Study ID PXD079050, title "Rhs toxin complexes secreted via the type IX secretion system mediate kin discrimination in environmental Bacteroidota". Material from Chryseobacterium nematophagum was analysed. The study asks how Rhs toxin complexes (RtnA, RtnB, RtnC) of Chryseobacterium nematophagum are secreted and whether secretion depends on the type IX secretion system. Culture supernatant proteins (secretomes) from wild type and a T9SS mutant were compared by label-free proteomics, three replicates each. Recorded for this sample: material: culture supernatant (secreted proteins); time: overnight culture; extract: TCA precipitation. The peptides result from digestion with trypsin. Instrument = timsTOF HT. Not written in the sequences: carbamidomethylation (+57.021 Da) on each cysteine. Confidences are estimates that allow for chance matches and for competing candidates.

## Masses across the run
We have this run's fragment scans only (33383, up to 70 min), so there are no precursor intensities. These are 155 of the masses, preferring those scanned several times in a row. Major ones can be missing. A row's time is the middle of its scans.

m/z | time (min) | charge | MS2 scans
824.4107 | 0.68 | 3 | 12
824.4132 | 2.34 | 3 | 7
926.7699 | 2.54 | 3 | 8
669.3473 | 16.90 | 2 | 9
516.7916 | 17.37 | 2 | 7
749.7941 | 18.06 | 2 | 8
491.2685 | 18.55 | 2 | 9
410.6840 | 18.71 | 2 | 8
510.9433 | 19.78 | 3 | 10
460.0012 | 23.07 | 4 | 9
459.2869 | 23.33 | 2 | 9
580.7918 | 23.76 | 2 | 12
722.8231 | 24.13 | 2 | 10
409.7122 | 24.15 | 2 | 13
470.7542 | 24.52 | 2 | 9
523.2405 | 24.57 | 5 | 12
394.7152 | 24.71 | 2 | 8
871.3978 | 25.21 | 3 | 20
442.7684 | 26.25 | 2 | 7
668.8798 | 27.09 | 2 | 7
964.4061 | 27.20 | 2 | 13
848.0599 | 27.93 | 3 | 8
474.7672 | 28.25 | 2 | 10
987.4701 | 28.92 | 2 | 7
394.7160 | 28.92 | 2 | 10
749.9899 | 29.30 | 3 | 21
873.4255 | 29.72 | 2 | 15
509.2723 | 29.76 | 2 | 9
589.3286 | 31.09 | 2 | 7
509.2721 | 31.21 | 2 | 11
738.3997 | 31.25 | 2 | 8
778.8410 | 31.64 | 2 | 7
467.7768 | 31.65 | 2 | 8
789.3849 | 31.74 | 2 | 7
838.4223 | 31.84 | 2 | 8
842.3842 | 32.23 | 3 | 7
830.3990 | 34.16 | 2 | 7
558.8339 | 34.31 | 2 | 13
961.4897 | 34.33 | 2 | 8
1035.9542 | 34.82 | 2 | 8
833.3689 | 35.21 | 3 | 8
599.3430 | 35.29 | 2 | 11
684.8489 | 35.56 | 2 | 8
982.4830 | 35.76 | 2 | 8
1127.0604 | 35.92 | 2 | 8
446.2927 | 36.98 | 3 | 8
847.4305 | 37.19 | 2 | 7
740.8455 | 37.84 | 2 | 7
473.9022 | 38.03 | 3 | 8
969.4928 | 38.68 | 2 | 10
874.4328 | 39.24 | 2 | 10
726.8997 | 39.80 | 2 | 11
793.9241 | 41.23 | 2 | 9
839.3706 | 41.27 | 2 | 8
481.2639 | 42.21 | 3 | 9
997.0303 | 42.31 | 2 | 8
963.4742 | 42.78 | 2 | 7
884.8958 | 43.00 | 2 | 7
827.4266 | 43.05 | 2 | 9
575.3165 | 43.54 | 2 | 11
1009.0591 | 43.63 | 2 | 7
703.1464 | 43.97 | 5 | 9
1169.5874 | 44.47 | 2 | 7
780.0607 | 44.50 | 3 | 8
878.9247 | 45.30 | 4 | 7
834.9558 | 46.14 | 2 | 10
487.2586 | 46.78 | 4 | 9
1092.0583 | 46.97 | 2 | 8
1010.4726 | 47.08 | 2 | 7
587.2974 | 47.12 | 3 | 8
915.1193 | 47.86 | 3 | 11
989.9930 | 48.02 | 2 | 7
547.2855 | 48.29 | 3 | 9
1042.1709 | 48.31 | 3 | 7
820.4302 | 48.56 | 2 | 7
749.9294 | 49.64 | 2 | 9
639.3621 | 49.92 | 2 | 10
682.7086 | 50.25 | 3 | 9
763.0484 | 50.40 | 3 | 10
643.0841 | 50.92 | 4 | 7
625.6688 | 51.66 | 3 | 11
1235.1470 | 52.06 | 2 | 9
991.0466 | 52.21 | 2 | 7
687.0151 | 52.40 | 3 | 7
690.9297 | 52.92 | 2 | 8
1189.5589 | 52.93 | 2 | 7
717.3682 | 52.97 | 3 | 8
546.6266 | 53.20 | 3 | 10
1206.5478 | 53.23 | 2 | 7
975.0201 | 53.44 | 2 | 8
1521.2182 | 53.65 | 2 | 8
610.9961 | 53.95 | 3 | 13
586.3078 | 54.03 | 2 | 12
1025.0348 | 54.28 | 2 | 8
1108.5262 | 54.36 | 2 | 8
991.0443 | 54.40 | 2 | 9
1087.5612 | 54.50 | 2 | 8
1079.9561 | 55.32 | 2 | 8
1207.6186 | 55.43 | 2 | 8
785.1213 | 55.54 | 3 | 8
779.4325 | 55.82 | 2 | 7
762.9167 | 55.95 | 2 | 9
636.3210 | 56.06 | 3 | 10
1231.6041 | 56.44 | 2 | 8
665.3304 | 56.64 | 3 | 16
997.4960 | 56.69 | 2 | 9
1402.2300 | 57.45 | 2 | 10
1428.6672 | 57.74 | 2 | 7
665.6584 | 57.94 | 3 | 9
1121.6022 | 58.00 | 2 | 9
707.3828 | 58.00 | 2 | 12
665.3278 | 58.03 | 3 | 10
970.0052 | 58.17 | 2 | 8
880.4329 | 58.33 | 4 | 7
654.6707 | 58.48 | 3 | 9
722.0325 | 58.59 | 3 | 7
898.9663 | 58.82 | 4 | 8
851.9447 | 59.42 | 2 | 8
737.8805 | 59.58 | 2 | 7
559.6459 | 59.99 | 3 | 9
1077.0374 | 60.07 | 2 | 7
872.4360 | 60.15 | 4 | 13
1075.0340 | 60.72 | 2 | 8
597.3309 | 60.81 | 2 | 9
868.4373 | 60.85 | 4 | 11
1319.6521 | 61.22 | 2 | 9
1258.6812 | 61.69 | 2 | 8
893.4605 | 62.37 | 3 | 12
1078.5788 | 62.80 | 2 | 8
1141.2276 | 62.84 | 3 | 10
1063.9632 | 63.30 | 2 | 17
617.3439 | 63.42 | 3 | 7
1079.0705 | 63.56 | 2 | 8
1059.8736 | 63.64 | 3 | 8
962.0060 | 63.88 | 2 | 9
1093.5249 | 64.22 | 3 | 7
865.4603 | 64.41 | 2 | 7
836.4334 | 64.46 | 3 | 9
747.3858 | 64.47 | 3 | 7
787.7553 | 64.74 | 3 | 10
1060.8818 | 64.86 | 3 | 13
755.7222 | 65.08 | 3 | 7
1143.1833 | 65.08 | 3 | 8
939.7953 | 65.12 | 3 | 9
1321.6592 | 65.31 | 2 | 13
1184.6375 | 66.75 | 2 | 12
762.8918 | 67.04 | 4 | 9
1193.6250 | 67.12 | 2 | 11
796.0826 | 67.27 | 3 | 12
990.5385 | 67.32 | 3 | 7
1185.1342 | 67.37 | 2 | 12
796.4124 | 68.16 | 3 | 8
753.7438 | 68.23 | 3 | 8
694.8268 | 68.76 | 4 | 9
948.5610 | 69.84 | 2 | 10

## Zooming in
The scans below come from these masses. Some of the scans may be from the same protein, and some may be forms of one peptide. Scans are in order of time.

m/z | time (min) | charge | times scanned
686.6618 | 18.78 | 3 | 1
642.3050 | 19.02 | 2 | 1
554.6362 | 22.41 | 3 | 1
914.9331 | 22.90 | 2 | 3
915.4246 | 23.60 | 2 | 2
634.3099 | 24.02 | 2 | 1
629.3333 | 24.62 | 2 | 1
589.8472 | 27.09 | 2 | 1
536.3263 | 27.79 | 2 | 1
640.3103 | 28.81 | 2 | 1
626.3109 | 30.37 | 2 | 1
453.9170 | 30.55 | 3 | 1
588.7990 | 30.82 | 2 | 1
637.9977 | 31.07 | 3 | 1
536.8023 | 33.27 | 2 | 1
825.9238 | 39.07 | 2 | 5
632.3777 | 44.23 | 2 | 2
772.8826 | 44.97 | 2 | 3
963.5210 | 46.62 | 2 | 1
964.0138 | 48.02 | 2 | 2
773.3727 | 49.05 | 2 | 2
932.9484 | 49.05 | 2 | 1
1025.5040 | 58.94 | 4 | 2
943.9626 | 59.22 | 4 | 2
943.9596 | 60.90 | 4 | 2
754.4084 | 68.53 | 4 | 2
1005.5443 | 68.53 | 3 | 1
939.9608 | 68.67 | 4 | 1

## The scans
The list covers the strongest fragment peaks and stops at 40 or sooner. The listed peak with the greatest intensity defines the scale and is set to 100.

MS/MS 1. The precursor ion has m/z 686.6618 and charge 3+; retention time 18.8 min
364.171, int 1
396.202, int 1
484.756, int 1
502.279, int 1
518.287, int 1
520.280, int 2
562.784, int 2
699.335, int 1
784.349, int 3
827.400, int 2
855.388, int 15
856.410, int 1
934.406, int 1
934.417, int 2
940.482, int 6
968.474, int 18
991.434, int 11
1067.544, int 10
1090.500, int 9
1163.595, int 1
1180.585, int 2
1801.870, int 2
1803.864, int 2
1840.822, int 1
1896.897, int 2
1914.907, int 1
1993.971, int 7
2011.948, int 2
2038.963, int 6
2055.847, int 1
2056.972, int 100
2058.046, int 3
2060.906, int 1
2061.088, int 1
Explained peaks: 364.17 is b7 2+, 518.29 is y5, 562.78 is b12 2+, 784.35 is b8, 855.39 is b9, 934.41 is y9, 940.48 is a10, 968.47 is b10, 991.43 is y10, 1067.54 is b11, 1090.50 is y11, 1840.82 is b19
Proposed peptides:
1. GRTM(ox)GHAGAIVGGDEDTAQAK, probability 90%

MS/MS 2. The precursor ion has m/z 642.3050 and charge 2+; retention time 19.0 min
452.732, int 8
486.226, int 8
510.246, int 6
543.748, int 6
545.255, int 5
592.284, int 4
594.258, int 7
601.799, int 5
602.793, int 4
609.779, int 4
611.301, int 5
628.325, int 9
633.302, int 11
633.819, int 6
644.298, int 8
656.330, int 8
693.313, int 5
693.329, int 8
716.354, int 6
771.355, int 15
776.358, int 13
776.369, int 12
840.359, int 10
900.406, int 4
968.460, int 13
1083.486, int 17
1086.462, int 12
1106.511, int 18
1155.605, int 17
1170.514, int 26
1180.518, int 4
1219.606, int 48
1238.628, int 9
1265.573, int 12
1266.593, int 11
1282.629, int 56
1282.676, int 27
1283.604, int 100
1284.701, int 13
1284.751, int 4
Explained peaks: 633.30 is prec-H2O 2+, 656.33 is b6-CH4SO, 693.33 is y5, 776.37 is y6-CH4SO, 840.36 is y6, 968.46 is y7, 1083.49 is y8, 1170.51 is y9, 1283.60 is prec
Proposed peptides:
1. ISDKM(ox)EEM(ox)LR, probability 99%

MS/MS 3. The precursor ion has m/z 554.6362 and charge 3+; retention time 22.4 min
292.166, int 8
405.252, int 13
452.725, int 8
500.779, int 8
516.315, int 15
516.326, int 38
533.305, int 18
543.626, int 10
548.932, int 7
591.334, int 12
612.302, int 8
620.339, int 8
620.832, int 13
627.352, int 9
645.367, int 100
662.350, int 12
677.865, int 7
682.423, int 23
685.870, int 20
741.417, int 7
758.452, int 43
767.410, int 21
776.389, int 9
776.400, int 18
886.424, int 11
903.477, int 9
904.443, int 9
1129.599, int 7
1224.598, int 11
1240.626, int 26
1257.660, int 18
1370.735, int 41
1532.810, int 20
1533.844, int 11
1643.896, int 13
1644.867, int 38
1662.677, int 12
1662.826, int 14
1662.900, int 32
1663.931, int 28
Explained peaks: 292.17 is b2, 405.25 is b3, 452.73 is b7 2+, 500.78 is y8 2+, 516.33 is y4, 533.31 is b4, 627.35 is y5-H2O, 645.37 is y5, 662.35 is b5, 685.87 is y11 2+, 741.42 is y6-NH3, 758.45 is y6, 767.41 is y12 2+, 776.39 is b6, 904.44 is b7, 1129.60 is y9, 1240.63 is y10-NH3, 1257.66 is y10, 1370.74 is y11
Proposed peptides:
1. KYIQENQLENVKR, probability 99%

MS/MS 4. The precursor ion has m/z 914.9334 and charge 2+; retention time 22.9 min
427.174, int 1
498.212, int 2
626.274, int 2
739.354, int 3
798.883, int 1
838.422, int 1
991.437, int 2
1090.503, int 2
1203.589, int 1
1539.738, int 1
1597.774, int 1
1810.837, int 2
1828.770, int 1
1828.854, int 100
Against scan 1, the neutral mass is about 229.11 Da lighter. The peaks in common include that scan's y10 and y11. Moved by the same mass: that scan's b9 to 626.27 (b7 here), b10 to 739.35 (b8 here), b11 to 838.42 (b9 here).
Explained peaks: 427.17 is b4, 498.21 is b5, 626.27 is b7, 739.35 is b8, 798.88 is y17 2+, 838.42 is b9, 991.44 is y10, 1090.50 is y11, 1203.59 is y12, 1539.74 is y16, 1828.85 is prec
Proposed peptides:
1. TMGHAGAIVGGDEDTAQAK, probability 90%

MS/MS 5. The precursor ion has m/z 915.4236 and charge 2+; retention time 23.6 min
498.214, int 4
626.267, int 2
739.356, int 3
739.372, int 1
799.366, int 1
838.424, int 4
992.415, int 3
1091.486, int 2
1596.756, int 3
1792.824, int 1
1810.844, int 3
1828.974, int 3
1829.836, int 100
Relative to scan 4, this peptide measures about 0.98 Da heavier. Recurring here: that scan's b5, b7, b8 and b9. Moved by the same mass: scan 4's y10 to 992.42, y11 to 1091.49.
Explained peaks: 498.21 is b5, 626.27 is b7, 739.36 is b8, 838.42 is b9, 992.42 is y10, 1091.49 is y11, 1829.84 is prec
Proposed peptides:
1. TMGHAGAIVGGDEDTAQ(deam)AK, probability 75%
2. anything else, probability 25%

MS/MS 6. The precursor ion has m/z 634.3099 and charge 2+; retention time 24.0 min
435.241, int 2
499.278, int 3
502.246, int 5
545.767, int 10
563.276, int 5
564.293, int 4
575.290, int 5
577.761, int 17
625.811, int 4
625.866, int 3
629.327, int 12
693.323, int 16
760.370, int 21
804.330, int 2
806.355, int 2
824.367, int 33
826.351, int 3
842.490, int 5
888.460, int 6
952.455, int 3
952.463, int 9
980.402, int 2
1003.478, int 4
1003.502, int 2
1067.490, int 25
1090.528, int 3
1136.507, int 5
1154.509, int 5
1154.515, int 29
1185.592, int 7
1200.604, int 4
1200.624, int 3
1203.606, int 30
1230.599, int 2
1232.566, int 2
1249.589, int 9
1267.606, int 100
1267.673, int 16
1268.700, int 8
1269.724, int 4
Relative to scan 2, this peptide measures about 15.99 Da lighter. Shared peaks include scan 2's y5. Moved by the same mass: scan 2's y6 to 824.37, y7 to 952.46, y8 to 1067.49, y9 to 1154.52.
Explained peaks: 435.24 is y3, 545.77 is y9-CH4SO 2+, 575.29 is b5, 577.76 is y9 2+, 629.33 is y5-CH4SO, 693.32 is y5, 760.37 is y6-CH4SO, 806.36 is y6-H2O, 824.37 is y6, 888.46 is y7-CH4SO, 952.46 is y7, 980.40 is b8, 1067.49 is y8, 1136.51 is y9-H2O, 1154.52 is y9, 1267.61 is prec
Proposed peptides:
1. ISDKMEEM(ox)LR, probability 99%

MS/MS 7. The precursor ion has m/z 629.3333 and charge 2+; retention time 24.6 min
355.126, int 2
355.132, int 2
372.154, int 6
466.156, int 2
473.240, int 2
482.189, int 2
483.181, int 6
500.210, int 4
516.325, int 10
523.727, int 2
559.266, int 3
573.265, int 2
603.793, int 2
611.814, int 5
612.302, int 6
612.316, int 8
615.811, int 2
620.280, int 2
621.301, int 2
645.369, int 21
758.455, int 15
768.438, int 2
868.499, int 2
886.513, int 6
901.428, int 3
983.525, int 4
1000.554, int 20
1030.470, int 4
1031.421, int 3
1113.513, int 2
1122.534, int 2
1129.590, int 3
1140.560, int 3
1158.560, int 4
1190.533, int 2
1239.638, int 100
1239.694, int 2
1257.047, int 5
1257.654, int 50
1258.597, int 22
Compared with scan 3, this peptide measures about 404.23 Da lighter. Shared peaks include that scan's y4, y5, y6 and y9. Moved by the same mass: that scan's b6 to 372.15 (b3 here), b7 to 500.21 (b4 here).
Explained peaks: 355.13 is b3-NH3, 372.15 is b3, 483.18 is b4-NH3, 500.21 is b4, 516.33 is y4, 645.37 is y5, 758.46 is y6, 868.50 is y7-H2O, 886.51 is y7, 983.53 is y8-NH3, 1000.55 is y8, 1129.59 is y9, 1257.65 is prec
Proposed peptides:
1. QENQLENVKR, probability 99%

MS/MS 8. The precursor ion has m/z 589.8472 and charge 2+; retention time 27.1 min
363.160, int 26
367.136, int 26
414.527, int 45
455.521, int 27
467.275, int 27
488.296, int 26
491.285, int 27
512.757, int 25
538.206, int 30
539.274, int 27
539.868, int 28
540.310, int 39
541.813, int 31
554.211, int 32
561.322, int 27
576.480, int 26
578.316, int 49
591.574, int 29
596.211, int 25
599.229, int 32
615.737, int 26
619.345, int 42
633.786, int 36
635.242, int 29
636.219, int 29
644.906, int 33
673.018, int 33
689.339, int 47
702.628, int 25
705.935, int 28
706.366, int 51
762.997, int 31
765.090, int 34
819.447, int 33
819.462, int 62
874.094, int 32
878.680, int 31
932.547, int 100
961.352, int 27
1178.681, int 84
Explained peaks: 491.29 is y4, 540.31 is y9 2+, 578.32 is y5, 819.46 is y7, 932.55 is y8, 1178.68 is prec
Proposed peptides:
1. VFIIQSTDKK, probability 99%

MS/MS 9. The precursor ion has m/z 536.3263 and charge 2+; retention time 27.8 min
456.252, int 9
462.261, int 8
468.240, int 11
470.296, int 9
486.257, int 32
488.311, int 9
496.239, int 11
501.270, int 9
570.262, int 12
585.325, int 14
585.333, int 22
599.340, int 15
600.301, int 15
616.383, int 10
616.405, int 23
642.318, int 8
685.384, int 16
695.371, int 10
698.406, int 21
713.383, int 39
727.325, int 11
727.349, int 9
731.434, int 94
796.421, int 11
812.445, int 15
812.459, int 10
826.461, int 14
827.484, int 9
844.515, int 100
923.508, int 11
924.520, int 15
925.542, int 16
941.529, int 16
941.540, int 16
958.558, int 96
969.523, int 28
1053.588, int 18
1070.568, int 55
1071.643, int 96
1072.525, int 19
Explained peaks: 456.25 is b4, 470.30 is y4-H2O, 486.26 is internal IDKE, 488.31 is y4, 616.41 is y5, 695.37 is b6-H2O, 713.38 is b6, 731.43 is y6, 826.46 is b7, 827.48 is y7-NH3, 844.52 is y7, 925.54 is b8, 941.53 is y8-NH3, 958.56 is y8, 1071.64 is prec
Proposed peptides:
1. INIDKEIVK, probability 99%

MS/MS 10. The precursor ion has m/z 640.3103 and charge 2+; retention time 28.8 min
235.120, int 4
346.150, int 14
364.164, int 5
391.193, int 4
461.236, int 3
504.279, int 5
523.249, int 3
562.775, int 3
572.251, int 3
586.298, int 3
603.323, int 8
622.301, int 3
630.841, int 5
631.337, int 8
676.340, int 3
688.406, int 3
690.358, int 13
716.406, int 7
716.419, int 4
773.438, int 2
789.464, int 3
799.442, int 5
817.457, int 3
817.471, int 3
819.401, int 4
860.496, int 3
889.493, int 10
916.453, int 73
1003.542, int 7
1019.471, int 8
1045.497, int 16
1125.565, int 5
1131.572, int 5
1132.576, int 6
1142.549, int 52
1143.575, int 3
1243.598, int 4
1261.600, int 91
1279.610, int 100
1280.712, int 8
Explained peaks: 235.12 is b2, 346.15 is b3-H2O, 364.16 is b3, 391.19 is y3, 504.28 is y4, 523.25 is y8 2+, 562.78 is y9-H2O 2+, 572.25 is b5-H2O, 690.36 is y5, 819.40 is y6, 916.45 is y7, 1045.50 is y8, 1142.55 is y9, 1279.61 is prec
Proposed peptides:
1. HPEPEWLSER, probability 99%
Likely co-fragmented peptide: RVEFAITANEK (2+), giving 461.24 is y4, 603.32 is b5, 716.41 is b6, 817.46 is b7

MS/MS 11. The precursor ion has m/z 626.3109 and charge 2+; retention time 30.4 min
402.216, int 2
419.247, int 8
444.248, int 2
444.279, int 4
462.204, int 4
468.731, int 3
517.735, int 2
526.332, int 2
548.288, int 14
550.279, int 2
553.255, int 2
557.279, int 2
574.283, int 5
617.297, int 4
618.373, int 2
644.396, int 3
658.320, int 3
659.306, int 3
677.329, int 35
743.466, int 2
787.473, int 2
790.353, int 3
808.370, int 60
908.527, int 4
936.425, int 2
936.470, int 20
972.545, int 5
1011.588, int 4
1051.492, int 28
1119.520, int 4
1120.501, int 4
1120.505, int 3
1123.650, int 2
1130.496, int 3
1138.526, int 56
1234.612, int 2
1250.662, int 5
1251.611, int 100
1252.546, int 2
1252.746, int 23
Relative to scan 6, the neutral mass is about 16.00 Da lighter. Shifted by that mass: that scan's y3 to 419.25, y5 to 677.33, y6 to 808.37, y7 to 936.47, y8 to 1051.49.
Explained peaks: 402.22 is y3-NH3, 419.25 is y3, 444.25 is b4, 462.20 is internal SDKM, 468.73 is y7 2+, 517.74 is y8-NH3 2+, 548.29 is y4, 557.28 is b5-H2O, 617.30 is prec-H2O 2+, 677.33 is y5, 790.35 is y6-H2O, 808.37 is y6, 936.47 is y7, 1051.49 is y8, 1120.51 is y9-H2O, 1138.53 is y9, 1251.61 is prec
Proposed peptides:
1. ISDKMEEMLR, probability 99%

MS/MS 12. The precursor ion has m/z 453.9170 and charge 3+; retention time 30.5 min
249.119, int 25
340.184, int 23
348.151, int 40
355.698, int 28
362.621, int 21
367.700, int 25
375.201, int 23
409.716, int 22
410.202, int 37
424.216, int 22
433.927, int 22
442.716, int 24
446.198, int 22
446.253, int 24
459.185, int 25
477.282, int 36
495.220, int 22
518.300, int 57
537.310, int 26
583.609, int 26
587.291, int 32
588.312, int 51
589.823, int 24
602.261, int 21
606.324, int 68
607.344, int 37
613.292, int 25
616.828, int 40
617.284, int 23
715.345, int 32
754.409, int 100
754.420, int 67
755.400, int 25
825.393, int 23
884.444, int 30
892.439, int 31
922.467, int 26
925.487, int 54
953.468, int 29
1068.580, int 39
Explained peaks: 477.28 is b4, 495.22 is internal FAEF, 518.30 is y4-H2O, 588.31 is b5-H2O, 606.32 is b5, 607.34 is y5, 754.41 is y6, 953.47 is b8, 1068.58 is y9
Proposed peptides:
1. KYGKEFAEFIK, probability 98%

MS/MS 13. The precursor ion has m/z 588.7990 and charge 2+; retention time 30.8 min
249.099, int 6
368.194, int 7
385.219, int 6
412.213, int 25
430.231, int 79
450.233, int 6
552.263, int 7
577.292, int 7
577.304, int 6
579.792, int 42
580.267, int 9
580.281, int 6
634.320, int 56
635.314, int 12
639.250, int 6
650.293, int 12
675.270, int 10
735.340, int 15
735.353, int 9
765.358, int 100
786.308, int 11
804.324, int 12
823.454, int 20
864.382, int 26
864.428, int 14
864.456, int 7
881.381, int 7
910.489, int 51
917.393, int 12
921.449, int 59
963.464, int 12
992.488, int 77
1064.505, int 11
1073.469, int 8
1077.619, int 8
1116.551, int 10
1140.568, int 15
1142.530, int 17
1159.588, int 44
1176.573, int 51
Explained peaks: 249.10 is b2-H2O, 579.79 is prec-H2O 2+, 580.28 is prec-NH3 2+, 675.27 is b6, 786.31 is b7-H2O, 804.32 is b7, 823.45 is y7, 910.49 is y8, 917.39 is b8
Proposed peptides:
1. EHSSFSEILK, probability 99%

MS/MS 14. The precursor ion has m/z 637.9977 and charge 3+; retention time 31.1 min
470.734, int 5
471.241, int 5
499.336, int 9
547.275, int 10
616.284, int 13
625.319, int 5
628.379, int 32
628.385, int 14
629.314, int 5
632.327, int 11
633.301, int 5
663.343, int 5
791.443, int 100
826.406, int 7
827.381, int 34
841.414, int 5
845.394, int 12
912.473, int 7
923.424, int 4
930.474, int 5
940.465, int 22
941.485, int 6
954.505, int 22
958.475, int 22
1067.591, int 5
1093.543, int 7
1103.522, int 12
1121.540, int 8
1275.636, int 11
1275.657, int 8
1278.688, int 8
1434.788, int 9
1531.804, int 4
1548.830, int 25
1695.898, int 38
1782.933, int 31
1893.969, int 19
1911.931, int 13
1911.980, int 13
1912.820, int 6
Explained peaks: 470.73 is b8-H2O 2+, 499.34 is y4, 616.28 is b5-H2O, 628.38 is y5, 632.33 is prec-NH3 3+, 791.44 is y6, 826.41 is b13-NH3 2+, 827.38 is b7-H2O, 845.39 is b7, 940.47 is b8-H2O, 954.51 is y7, 958.48 is b8, 1067.59 is y8, 1093.54 is a9, 1103.52 is b9-H2O, 1121.54 is b9, 1278.69 is y10, 1434.79 is y11, 1531.80 is y12-NH3, 1548.83 is y12, 1695.90 is y13, 1782.93 is y14, 1911.98 is prec
Proposed peptides:
1. ESFNRPNLYYEVRPK, probability 99%

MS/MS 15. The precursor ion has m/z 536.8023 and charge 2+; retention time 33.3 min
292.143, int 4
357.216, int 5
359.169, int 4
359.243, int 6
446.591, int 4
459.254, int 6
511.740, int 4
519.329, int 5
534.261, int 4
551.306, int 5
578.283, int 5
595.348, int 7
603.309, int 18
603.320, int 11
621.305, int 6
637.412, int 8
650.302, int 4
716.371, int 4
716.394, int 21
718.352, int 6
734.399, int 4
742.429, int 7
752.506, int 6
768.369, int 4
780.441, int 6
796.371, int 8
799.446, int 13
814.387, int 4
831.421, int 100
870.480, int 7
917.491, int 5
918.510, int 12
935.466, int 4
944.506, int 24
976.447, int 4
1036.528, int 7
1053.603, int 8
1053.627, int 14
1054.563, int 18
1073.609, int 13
Explained peaks: 357.22 is b3, 359.24 is y3, 603.31 is y5, 716.39 is y6, 814.39 is y7-NH3, 831.42 is y7, 944.51 is y8
Proposed peptides:
1. KIDLEDIAR, probability 90%

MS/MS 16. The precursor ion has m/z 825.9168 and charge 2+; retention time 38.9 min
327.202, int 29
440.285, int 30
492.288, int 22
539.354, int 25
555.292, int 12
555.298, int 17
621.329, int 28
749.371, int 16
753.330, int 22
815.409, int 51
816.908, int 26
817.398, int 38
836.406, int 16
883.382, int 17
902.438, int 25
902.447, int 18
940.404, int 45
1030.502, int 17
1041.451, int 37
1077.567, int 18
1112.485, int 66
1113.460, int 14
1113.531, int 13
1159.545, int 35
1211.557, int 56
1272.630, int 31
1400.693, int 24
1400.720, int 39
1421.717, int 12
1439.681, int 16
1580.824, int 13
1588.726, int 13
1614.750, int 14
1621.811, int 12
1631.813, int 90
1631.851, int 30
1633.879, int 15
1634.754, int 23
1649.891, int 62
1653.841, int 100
Explained peaks: 492.29 is b4, 555.29 is y5, 621.33 is b5, 749.37 is b6, 815.41 is y7, 816.91 is prec-H2O 2+, 817.40 is prec-NH3 2+, 836.41 is b7, 902.44 is y8, 1030.50 is y9, 1159.55 is y10, 1272.63 is y11, 1400.72 is y12
Proposed peptides:
1. SYKLEQSPYFGFGK, probability 99%
Likely co-fragmented peptide: VLNIVATGETYEDAR (2+), giving 327.20 is b3, 440.29 is b4, 539.35 is b5, 883.38 is y7, 940.40 is y8, 1041.45 is y9, 1112.49 is y10, 1211.56 is y11

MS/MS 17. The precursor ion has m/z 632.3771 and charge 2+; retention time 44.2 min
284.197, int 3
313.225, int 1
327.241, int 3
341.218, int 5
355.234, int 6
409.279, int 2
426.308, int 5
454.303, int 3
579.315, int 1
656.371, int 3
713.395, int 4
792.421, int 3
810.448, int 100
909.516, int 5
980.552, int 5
Explained peaks: 284.20 is b3, 327.24 is a4, 341.22 is internal GIAV, 355.23 is b4, 426.31 is a5, 454.30 is b5, 579.32 is internal PGPVID, 656.37 is y6, 713.40 is y7, 810.45 is y8, 909.52 is y9, 980.55 is y10
Proposed peptides:
1. LGIAVPGPVIDGR, probability 90%

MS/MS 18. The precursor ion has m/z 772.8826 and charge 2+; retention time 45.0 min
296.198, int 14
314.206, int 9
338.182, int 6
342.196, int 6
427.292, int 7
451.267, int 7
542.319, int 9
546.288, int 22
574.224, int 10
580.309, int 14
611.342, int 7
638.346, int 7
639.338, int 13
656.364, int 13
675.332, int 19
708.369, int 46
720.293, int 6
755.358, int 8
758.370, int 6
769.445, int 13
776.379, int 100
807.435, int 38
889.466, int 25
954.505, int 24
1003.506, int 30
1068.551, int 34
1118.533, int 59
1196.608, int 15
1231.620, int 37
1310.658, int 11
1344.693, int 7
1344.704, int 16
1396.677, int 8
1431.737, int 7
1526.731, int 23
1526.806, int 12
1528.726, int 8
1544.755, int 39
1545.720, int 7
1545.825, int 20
Explained peaks: 338.18 is y2, 451.27 is y3, 574.22 is b6-NH3, 580.31 is y4, 708.37 is y5, 807.44 is y6, 954.51 is y7, 1068.55 is y8, 1196.61 is y10, 1310.66 is y11, 1544.76 is prec
Proposed peptides:
1. FSNGANFVQELYR, probability 99%
Likely co-fragmented peptide: ISLLDNITEGENVK (2+), giving 314.21 is b3, 427.29 is b4, 542.32 is b5, 546.29 is y5, 656.36 is b6, 675.33 is y6, 769.45 is b7, 776.38 is y7, 889.47 is y8, 1003.51 is y9, 1118.53 is y10, 1231.62 is y11, 1344.70 is y12, 1431.74 is y13

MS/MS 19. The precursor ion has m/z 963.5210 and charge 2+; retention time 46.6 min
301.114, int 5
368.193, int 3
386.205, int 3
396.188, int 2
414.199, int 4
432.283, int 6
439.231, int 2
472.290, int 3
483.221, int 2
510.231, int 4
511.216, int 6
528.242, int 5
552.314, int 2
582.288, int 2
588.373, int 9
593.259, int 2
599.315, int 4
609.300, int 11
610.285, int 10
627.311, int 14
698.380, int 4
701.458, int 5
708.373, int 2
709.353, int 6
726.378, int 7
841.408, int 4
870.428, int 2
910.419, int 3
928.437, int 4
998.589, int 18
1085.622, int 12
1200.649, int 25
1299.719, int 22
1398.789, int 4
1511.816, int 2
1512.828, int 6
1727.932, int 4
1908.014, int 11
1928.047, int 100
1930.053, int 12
Explained peaks: 301.11 is b3, 386.21 is a4, 396.19 is b4-H2O, 414.20 is b4, 432.28 is y4, 510.23 is b5-H2O, 511.22 is b5-NH3, 528.24 is b5, 588.37 is y6, 599.32 is a6, 609.30 is b6-H2O, 610.29 is b6-NH3, 627.31 is b6, 698.38 is a7, 701.46 is y7, 708.37 is b7-H2O, 709.35 is b7-NH3, 726.38 is b7, 841.41 is b8, 928.44 is b9, 998.59 is y10, 1085.62 is y11, 1200.65 is y12, 1299.72 is y13, 1398.79 is y14, 1512.83 is y15
Proposed peptides:
1. ENGINVVDSPAEIGVTIAK, probability 99%

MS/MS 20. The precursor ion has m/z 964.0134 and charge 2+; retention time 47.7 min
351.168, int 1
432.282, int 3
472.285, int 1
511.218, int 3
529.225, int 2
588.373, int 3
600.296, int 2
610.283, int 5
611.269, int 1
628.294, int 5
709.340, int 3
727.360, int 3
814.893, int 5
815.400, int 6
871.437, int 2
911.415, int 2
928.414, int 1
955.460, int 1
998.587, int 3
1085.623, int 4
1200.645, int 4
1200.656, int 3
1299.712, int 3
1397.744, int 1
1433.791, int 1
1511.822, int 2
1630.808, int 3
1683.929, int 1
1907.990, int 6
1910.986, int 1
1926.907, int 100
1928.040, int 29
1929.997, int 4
Compared with scan 19, the neutral mass is about 0.98 Da heavier. Recurring here: scan 19's y4, y6, y10, y11, y12 and y13. Moved by the same mass: that scan's b5 to 529.23, b6 to 628.29, b7 to 727.36.
Explained peaks: 432.28 is y4, 511.22 is b5-H2O, 529.23 is b5, 588.37 is y6, 600.30 is a6, 610.28 is b6-H2O, 611.27 is b6-NH3, 628.29 is b6, 727.36 is b7, 911.42 is b9-H2O, 998.59 is y10, 1085.62 is y11, 1200.65 is y12, 1299.71 is y13
Proposed peptides:
1. EN(deam)GINVVDSPAEIGVTIAK, probability 70%
2. ENGIN(deam)VVDSPAEIGVTIAK, probability 10%
3. anything else, probability 20%
The doubt is over which residue is modified.

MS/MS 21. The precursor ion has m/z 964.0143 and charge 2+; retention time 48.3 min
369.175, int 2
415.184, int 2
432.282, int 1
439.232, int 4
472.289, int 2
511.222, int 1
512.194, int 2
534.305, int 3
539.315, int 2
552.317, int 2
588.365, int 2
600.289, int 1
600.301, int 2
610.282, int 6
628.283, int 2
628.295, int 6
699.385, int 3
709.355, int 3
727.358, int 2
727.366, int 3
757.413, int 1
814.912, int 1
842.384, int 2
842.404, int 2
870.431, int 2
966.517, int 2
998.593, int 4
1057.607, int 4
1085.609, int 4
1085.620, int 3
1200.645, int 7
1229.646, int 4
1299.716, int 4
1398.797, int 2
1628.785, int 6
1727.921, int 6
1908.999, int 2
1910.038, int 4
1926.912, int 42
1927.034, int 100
Against scan 19, this peptide measures about 0.99 Da heavier. The peaks in common include that scan's y4, y6, y10, y11, y12, y13 and y14. Shifted by that mass: scan 19's b4 to 415.18, b6 to 628.30, b7 to 727.36, b8 to 842.38.
Explained peaks: 415.18 is b4, 432.28 is y4, 511.22 is b5-H2O, 512.19 is b5-NH3, 534.31 is y11-H2O 2+, 588.37 is y6, 600.30 is a6, 610.28 is b6-H2O, 628.30 is b6, 709.36 is b7-H2O, 727.36 is b7, 842.38 is b8, 998.59 is y10, 1085.62 is y11, 1200.65 is y12, 1299.72 is y13, 1398.80 is y14
Proposed peptides:
1. EN(deam)GINVVDSPAEIGVTIAK, probability 80%
2. anything else, probability 20%

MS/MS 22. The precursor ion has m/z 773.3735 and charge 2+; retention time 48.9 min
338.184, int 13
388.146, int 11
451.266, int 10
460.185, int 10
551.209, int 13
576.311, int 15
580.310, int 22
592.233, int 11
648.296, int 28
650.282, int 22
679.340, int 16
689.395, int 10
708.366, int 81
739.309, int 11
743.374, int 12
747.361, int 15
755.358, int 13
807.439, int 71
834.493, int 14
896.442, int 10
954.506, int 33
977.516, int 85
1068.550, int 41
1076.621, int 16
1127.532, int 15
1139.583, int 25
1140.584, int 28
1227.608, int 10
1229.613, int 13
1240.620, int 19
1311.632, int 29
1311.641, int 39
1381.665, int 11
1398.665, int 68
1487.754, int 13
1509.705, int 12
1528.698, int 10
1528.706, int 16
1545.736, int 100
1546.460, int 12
Compared with scan 18, the neutral mass is about 0.98 Da heavier. Recurring here: that scan's y2, y3, y4, y5, y6, y7 and y8. Shifted by that mass: scan 18's y11 to 1311.63.
Explained peaks: 338.18 is y2, 451.27 is y3, 460.19 is b5-H2O, 580.31 is y4, 592.23 is b6, 708.37 is y5, 739.31 is b7, 807.44 is y6, 954.51 is y7, 1068.55 is y8, 1139.58 is y9, 1140.58 is y9 M+1, 1311.63 is y11, 1398.67 is y12, 1545.74 is prec
Proposed peptides:
1. FSN(deam)GANFVQELYR, probability 98%

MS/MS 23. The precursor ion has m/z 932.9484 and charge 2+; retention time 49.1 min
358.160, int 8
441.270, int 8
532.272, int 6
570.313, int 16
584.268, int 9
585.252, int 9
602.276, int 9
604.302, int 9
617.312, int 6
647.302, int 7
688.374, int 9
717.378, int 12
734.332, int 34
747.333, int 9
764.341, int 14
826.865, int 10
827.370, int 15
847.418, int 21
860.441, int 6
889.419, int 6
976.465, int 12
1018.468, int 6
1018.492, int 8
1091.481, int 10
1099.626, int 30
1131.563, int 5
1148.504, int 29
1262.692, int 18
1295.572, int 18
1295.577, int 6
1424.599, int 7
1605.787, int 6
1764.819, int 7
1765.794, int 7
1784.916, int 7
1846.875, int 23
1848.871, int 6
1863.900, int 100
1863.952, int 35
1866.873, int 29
Explained peaks: 358.16 is internal LDE, 441.27 is b4, 532.27 is y4, 570.31 is b5, 647.30 is y5, 717.38 is b6, 734.33 is y6, 826.87 is y14 2+, 827.37 is y14 2+ M+1, 847.42 is y7, 889.42 is b8, 976.47 is y8, 1018.47 is b9, 1091.48 is y9, 1131.56 is b10, 1148.50 is y10, 1295.58 is y11, 1424.60 is y12, 1765.79 is y15
Proposed peptides:
1. VLLDEFGDELSDEEVR, probability 99%

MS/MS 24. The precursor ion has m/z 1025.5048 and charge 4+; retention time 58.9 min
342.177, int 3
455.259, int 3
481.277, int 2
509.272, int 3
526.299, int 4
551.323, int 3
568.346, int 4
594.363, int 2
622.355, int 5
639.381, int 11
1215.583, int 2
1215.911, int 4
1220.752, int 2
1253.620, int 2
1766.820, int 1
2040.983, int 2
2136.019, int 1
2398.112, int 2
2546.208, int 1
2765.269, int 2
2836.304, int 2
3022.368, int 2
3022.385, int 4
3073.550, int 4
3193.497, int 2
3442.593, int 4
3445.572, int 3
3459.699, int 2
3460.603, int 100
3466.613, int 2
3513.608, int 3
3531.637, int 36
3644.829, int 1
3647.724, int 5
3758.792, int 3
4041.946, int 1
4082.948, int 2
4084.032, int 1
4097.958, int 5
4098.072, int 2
Explained peaks: 342.18 is b4, 455.26 is b5, 551.32 is b6-NH3, 568.35 is b6, 622.36 is b7-NH3, 639.38 is b7, 1215.58 is y34 3+, 1215.91 is y34 3+ M+1, 2136.02 is y19, 2398.11 is y21, 2765.27 is y24, 2836.30 is y25, 3022.37 is y27, 3442.59 is y32-H2O, 3460.60 is y32, 3513.61 is y33-H2O, 3531.64 is y33, 4041.95 is y38
Proposed peptides:
1. GNVAILAPGNGLGEAGYFFDGQYLRPFATEGGHSEFSPR, probability 90%

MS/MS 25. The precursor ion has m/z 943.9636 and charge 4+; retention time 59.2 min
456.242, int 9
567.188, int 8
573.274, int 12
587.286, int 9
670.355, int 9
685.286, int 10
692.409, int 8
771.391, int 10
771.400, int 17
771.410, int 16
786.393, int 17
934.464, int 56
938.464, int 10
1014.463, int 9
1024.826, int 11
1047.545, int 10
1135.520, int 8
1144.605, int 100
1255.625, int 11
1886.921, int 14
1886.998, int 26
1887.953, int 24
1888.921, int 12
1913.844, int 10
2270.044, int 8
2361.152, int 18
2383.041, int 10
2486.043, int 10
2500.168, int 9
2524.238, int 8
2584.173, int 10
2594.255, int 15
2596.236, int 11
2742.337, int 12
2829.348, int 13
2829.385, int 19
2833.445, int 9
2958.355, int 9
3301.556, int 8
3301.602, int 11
Explained peaks: 587.29 is b5, 670.36 is y6, 685.29 is b6-NH3, 771.40 is y7, 934.46 is y8, 1014.46 is b9-NH3, 1047.55 is y9, 1144.61 is y10, 1255.63 is y11-H2O, 2361.15 is y21, 2500.17 is b22, 2524.24 is y22, 2742.34 is y24, 2829.35 is y25
Proposed peptides:
1. VEMLNDLESFAYGM(ox)GLLKDEDLEPIYTSGHLEK, probability 90%

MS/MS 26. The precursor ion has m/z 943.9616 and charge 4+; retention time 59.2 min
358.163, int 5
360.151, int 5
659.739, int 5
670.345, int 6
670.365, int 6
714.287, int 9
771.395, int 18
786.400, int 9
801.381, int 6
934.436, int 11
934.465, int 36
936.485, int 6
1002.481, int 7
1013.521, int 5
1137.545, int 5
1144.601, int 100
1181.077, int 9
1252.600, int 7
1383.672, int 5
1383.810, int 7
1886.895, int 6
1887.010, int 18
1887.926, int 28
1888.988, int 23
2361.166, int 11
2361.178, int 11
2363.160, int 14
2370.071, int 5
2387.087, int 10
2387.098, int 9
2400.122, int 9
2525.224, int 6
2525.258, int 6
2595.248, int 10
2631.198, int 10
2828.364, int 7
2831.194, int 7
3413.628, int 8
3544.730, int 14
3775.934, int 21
Same precursor as scan 25 and at about the same time. Shared peaks include that scan's y6, y7, y8, y10 and y21.
Explained peaks: 358.16 is internal DLE, 670.35 is y6, 771.40 is y7, 934.47 is y8, 1144.60 is y10, 1181.08 is y21 2+, 1886.90 is prec 2+, 2361.17 is y21, 2370.07 is b21-NH3, 2387.09 is b21, 2595.25 is y23, 3413.63 is y30, 3544.73 is y31
Proposed peptides:
1. VEMLNDLESFAYGM(ox)GLLKDEDLEPIYTSGHLEK, probability 90%

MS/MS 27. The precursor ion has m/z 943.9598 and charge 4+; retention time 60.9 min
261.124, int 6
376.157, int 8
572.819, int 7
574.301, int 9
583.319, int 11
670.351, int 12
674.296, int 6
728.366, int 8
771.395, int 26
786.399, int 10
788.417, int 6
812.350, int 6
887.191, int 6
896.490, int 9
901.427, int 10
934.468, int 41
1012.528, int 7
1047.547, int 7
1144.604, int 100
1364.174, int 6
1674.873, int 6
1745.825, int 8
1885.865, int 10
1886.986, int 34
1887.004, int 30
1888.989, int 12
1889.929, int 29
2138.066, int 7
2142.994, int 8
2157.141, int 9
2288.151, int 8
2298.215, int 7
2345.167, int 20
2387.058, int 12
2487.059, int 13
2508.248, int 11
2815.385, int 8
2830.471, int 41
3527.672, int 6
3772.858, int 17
The same precursor as scan 26, but 2 min later. A modification may sit on another residue here, which would move the fragments between the two sites. Shared peaks include that scan's b21, y6, y7, y8 and y10.
Explained peaks: 261.12 is internal M(ox)L, 376.16 is b3, 583.32 is y5, 670.35 is y6, 771.40 is y7, 934.47 is y8, 1047.55 is y9, 1144.60 is y10, 1745.83 is y15, 2142.99 is b19, 2157.14 is y19, 2288.15 is y20, 2345.17 is y21, 2387.06 is b21, 2508.25 is y22, 3527.67 is y31-NH3
Proposed peptides:
1. VEM(ox)LNDLESFAYGMGLLKDEDLEPIYTSGHLEK, probability 90%

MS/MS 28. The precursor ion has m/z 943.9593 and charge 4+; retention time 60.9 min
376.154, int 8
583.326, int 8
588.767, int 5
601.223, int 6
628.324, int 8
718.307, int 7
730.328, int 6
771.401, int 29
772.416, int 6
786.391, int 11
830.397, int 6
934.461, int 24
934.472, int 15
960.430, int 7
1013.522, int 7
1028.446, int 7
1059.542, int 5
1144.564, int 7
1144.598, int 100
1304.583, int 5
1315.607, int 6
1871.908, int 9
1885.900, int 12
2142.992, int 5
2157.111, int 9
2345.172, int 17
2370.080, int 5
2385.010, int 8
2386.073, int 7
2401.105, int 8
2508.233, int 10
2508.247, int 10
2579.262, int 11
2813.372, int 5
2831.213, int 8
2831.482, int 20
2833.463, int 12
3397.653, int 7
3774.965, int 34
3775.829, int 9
Same precursor as scan 27 and at about the same time. The peaks in common include scan 27's b19, y5, y7, y8, y10, y19, y21 and y22.
Explained peaks: 376.15 is b3, 583.33 is y5, 628.32 is y11-H2O 2+, 718.31 is b6, 771.40 is y7, 934.46 is y8, 960.43 is b8, 1144.56 is y20 2+, 1144.60 is y10, 2142.99 is b19, 2157.11 is y19, 2345.17 is y21, 2508.23 is y22, 2579.26 is y23, 2813.37 is y25, 3397.65 is y30
Proposed peptides:
1. VEM(ox)LNDLESFAYGMGLLKDEDLEPIYTSGHLEK, probability 90%

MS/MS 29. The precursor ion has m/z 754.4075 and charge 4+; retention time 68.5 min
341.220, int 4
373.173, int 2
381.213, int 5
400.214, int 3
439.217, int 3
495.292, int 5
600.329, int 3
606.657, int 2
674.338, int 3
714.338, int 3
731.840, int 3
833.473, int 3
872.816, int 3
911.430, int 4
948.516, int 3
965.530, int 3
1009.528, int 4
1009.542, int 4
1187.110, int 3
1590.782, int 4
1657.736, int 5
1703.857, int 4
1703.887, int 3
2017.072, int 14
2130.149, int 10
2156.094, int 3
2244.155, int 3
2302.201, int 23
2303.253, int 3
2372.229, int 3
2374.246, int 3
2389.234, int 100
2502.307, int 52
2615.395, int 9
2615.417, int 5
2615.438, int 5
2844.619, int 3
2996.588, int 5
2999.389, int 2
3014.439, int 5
Explained peaks: 341.22 is internal GGLL, 373.17 is internal ISGD, 400.21 is b5, 439.22 is y3, 495.29 is b6-H2O, 674.34 is y10 2+, 714.34 is y5, 731.84 is y11 2+, 965.53 is y15 2+, 1590.78 is y12, 1703.86 is y13, 2017.07 is y16, 2130.15 is y17, 2302.20 is y19, 2372.23 is y20-NH3, 2389.23 is y20, 2502.31 is y21, 2615.40 is y22
Proposed peptides:
1. ATGGLLISGDISLILKDYINKDQFYEK, probability 99%

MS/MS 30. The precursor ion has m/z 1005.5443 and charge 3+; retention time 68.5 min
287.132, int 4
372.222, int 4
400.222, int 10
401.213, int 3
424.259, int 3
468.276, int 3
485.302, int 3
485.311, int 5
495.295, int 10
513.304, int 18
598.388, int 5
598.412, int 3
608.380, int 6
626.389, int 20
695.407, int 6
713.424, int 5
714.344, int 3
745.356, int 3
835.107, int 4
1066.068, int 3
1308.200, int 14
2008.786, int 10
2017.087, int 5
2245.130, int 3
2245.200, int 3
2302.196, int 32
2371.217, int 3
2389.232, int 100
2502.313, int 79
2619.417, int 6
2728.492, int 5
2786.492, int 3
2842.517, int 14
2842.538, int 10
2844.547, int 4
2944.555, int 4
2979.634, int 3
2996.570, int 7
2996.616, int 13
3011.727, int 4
Same neutral mass as scan 29, in a different charge state and at about the same time. Shared peaks include that scan's b5, y5, y16, y19, y20 and y21.
Explained peaks: 287.13 is b4, 400.22 is b5, 485.31 is a6, 495.30 is b6-H2O, 513.30 is b6, 608.38 is b7-H2O, 626.39 is b7, 695.41 is b8-H2O, 713.42 is b8, 714.34 is y5, 1308.20 is y22 2+, 2017.09 is y16, 2245.20 is y18, 2302.20 is y19, 2371.22 is y20-H2O, 2389.23 is y20, 2502.31 is y21, 2728.49 is y23, 2842.52 is y25
Proposed peptides:
1. ATGGLLISGDISLILKDYINKDQFYEK, probability 90%

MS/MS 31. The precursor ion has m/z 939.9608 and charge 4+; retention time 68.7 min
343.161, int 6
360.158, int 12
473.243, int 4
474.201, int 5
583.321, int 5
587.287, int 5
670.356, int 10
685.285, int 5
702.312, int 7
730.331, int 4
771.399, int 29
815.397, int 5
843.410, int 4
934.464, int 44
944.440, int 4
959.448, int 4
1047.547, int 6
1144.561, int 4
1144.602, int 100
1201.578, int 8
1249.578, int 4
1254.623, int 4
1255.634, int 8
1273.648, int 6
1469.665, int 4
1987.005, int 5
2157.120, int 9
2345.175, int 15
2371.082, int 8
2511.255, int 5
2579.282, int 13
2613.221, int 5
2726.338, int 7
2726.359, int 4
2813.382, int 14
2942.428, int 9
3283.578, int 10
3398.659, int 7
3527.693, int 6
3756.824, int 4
Compared with scan 28, the neutral mass is about 15.99 Da lighter. Shared peaks include scan 28's y5, y7, y8, y10, y19, y21, y23 and y25. Moved by the same mass: scan 28's b3 to 360.16, b6 to 702.31, b8 to 944.44.
Explained peaks: 343.16 is internal LND, 360.16 is b3, 473.24 is b4, 474.20 is internal MLND, 583.32 is y5, 587.29 is b5, 670.36 is y6, 685.29 is b6-NH3, 702.31 is b6, 771.40 is y7, 815.40 is b7, 934.46 is y8, 944.44 is b8, 1047.55 is y9, 1144.60 is y10, 1249.58 is b11, 1254.62 is y22 2+, 1255.63 is y11-H2O, 1273.65 is y11, 1469.67 is b13, 1987.01 is y17, 2157.12 is y19, 2345.18 is y21, 2371.08 is b21, 2579.28 is y23, 2613.22 is b23, 2726.34 is y24, 2813.38 is y25, 2942.43 is y26, 3756.82 is prec
Proposed peptides:
1. VEMLNDLESFAYGMGLLKDEDLEPIYTSGHLEK, probability 99%

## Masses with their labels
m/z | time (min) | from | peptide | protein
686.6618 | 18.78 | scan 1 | GRTM(ox)GHAGAIVGGDEDTAQAK | sucD
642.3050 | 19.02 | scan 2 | ISDKM(ox)EEM(ox)LR | Glucokinase (A0A3M7LAY5)
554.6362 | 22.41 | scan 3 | KYIQENQLENVKR | Glucokinase (A0A3M7LAY5)
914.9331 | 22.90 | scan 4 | TMGHAGAIVGGDEDTAQAK | sucD
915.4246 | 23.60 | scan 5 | TMGHAGAIVGGDEDTAQ(deam)AK (uncertain) | sucD, if the peptide is right
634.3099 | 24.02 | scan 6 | ISDKMEEM(ox)LR | Glucokinase (A0A3M7LAY5)
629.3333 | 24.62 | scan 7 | QENQLENVKR | Glucokinase (A0A3M7LAY5)
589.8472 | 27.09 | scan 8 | VFIIQSTDKK | recQ
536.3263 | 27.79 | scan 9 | INIDKEIVK | recQ
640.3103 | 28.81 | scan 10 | HPEPEWLSER | Glucokinase (A0A3M7LAY5)
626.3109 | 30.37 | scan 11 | ISDKMEEMLR | Glucokinase (A0A3M7LAY5)
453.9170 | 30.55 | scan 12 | KYGKEFAEFIK | recQ
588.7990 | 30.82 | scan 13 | EHSSFSEILK | Glucokinase (A0A3M7LAY5)
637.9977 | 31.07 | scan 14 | ESFNRPNLYYEVRPK | recQ
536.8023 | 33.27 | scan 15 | KIDLEDIAR | recQ
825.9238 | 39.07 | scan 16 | SYKLEQSPYFGFGK | recQ
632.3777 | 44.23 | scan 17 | LGIAVPGPVIDGR | Glucokinase (A0A3M7LAY5)
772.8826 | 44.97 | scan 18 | FSNGANFVQELYR | Glucokinase (A0A3M7LAY5)
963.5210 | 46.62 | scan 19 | ENGINVVDSPAEIGVTIAK | sucD
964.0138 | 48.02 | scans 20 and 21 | EN(deam)GINVVDSPAEIGVTIAK (uncertain) | sucD, if the peptide is right
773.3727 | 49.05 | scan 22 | FSN(deam)GANFVQELYR | Glucokinase (A0A3M7LAY5)
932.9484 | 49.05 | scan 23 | VLLDEFGDELSDEEVR | recQ
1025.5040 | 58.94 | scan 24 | GNVAILAPGNGLGEAGYFFDGQYLRPFATEGGHSEFSPR | Glucokinase (A0A3M7LAY5)
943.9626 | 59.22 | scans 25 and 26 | VEMLNDLESFAYGM(ox)GLLKDEDLEPIYTSGHLEK | Glucokinase (A0A3M7LAY5)
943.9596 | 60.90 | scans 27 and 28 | VEM(ox)LNDLESFAYGMGLLKDEDLEPIYTSGHLEK | Glucokinase (A0A3M7LAY5)
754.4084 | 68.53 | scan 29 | ATGGLLISGDISLILKDYINKDQFYEK | Glucokinase (A0A3M7LAY5)
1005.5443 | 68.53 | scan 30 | ATGGLLISGDISLILKDYINKDQFYEK | Glucokinase (A0A3M7LAY5)
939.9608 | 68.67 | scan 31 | VEMLNDLESFAYGMGLLKDEDLEPIYTSGHLEK | Glucokinase (A0A3M7LAY5)

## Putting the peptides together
- Scans 1, 4 and 19: 3 peptides of Succinate--CoA ligase [ADP-forming] subunit alpha (sucD, A0A3M7LBH3). These scans cover residues 243-263 and 269-287 of its 293 residues. Scans 5, 20 and 21 may belong here too.
- Scans 2, 3, 6, 7, 10, 11, 13, 17, 18, 22, 24, 25, 26, 27, 28, 29, 30 and 31: 10 peptides of Glucokinase (D1632_13965, A0A3M7LAY5). These scans cover residues 58-93, 117-188, 230-252, 286-312 and 315-324 of its 351 residues.
- Scans 8, 9, 12, 14, 15, 16 and 23: 7 peptides of DNA helicase RecQ (recQ, A0A3M7L6M7). These scans cover residues 204-227, 450-463, 598-608, 635-652 and 707-722 of its 734 residues.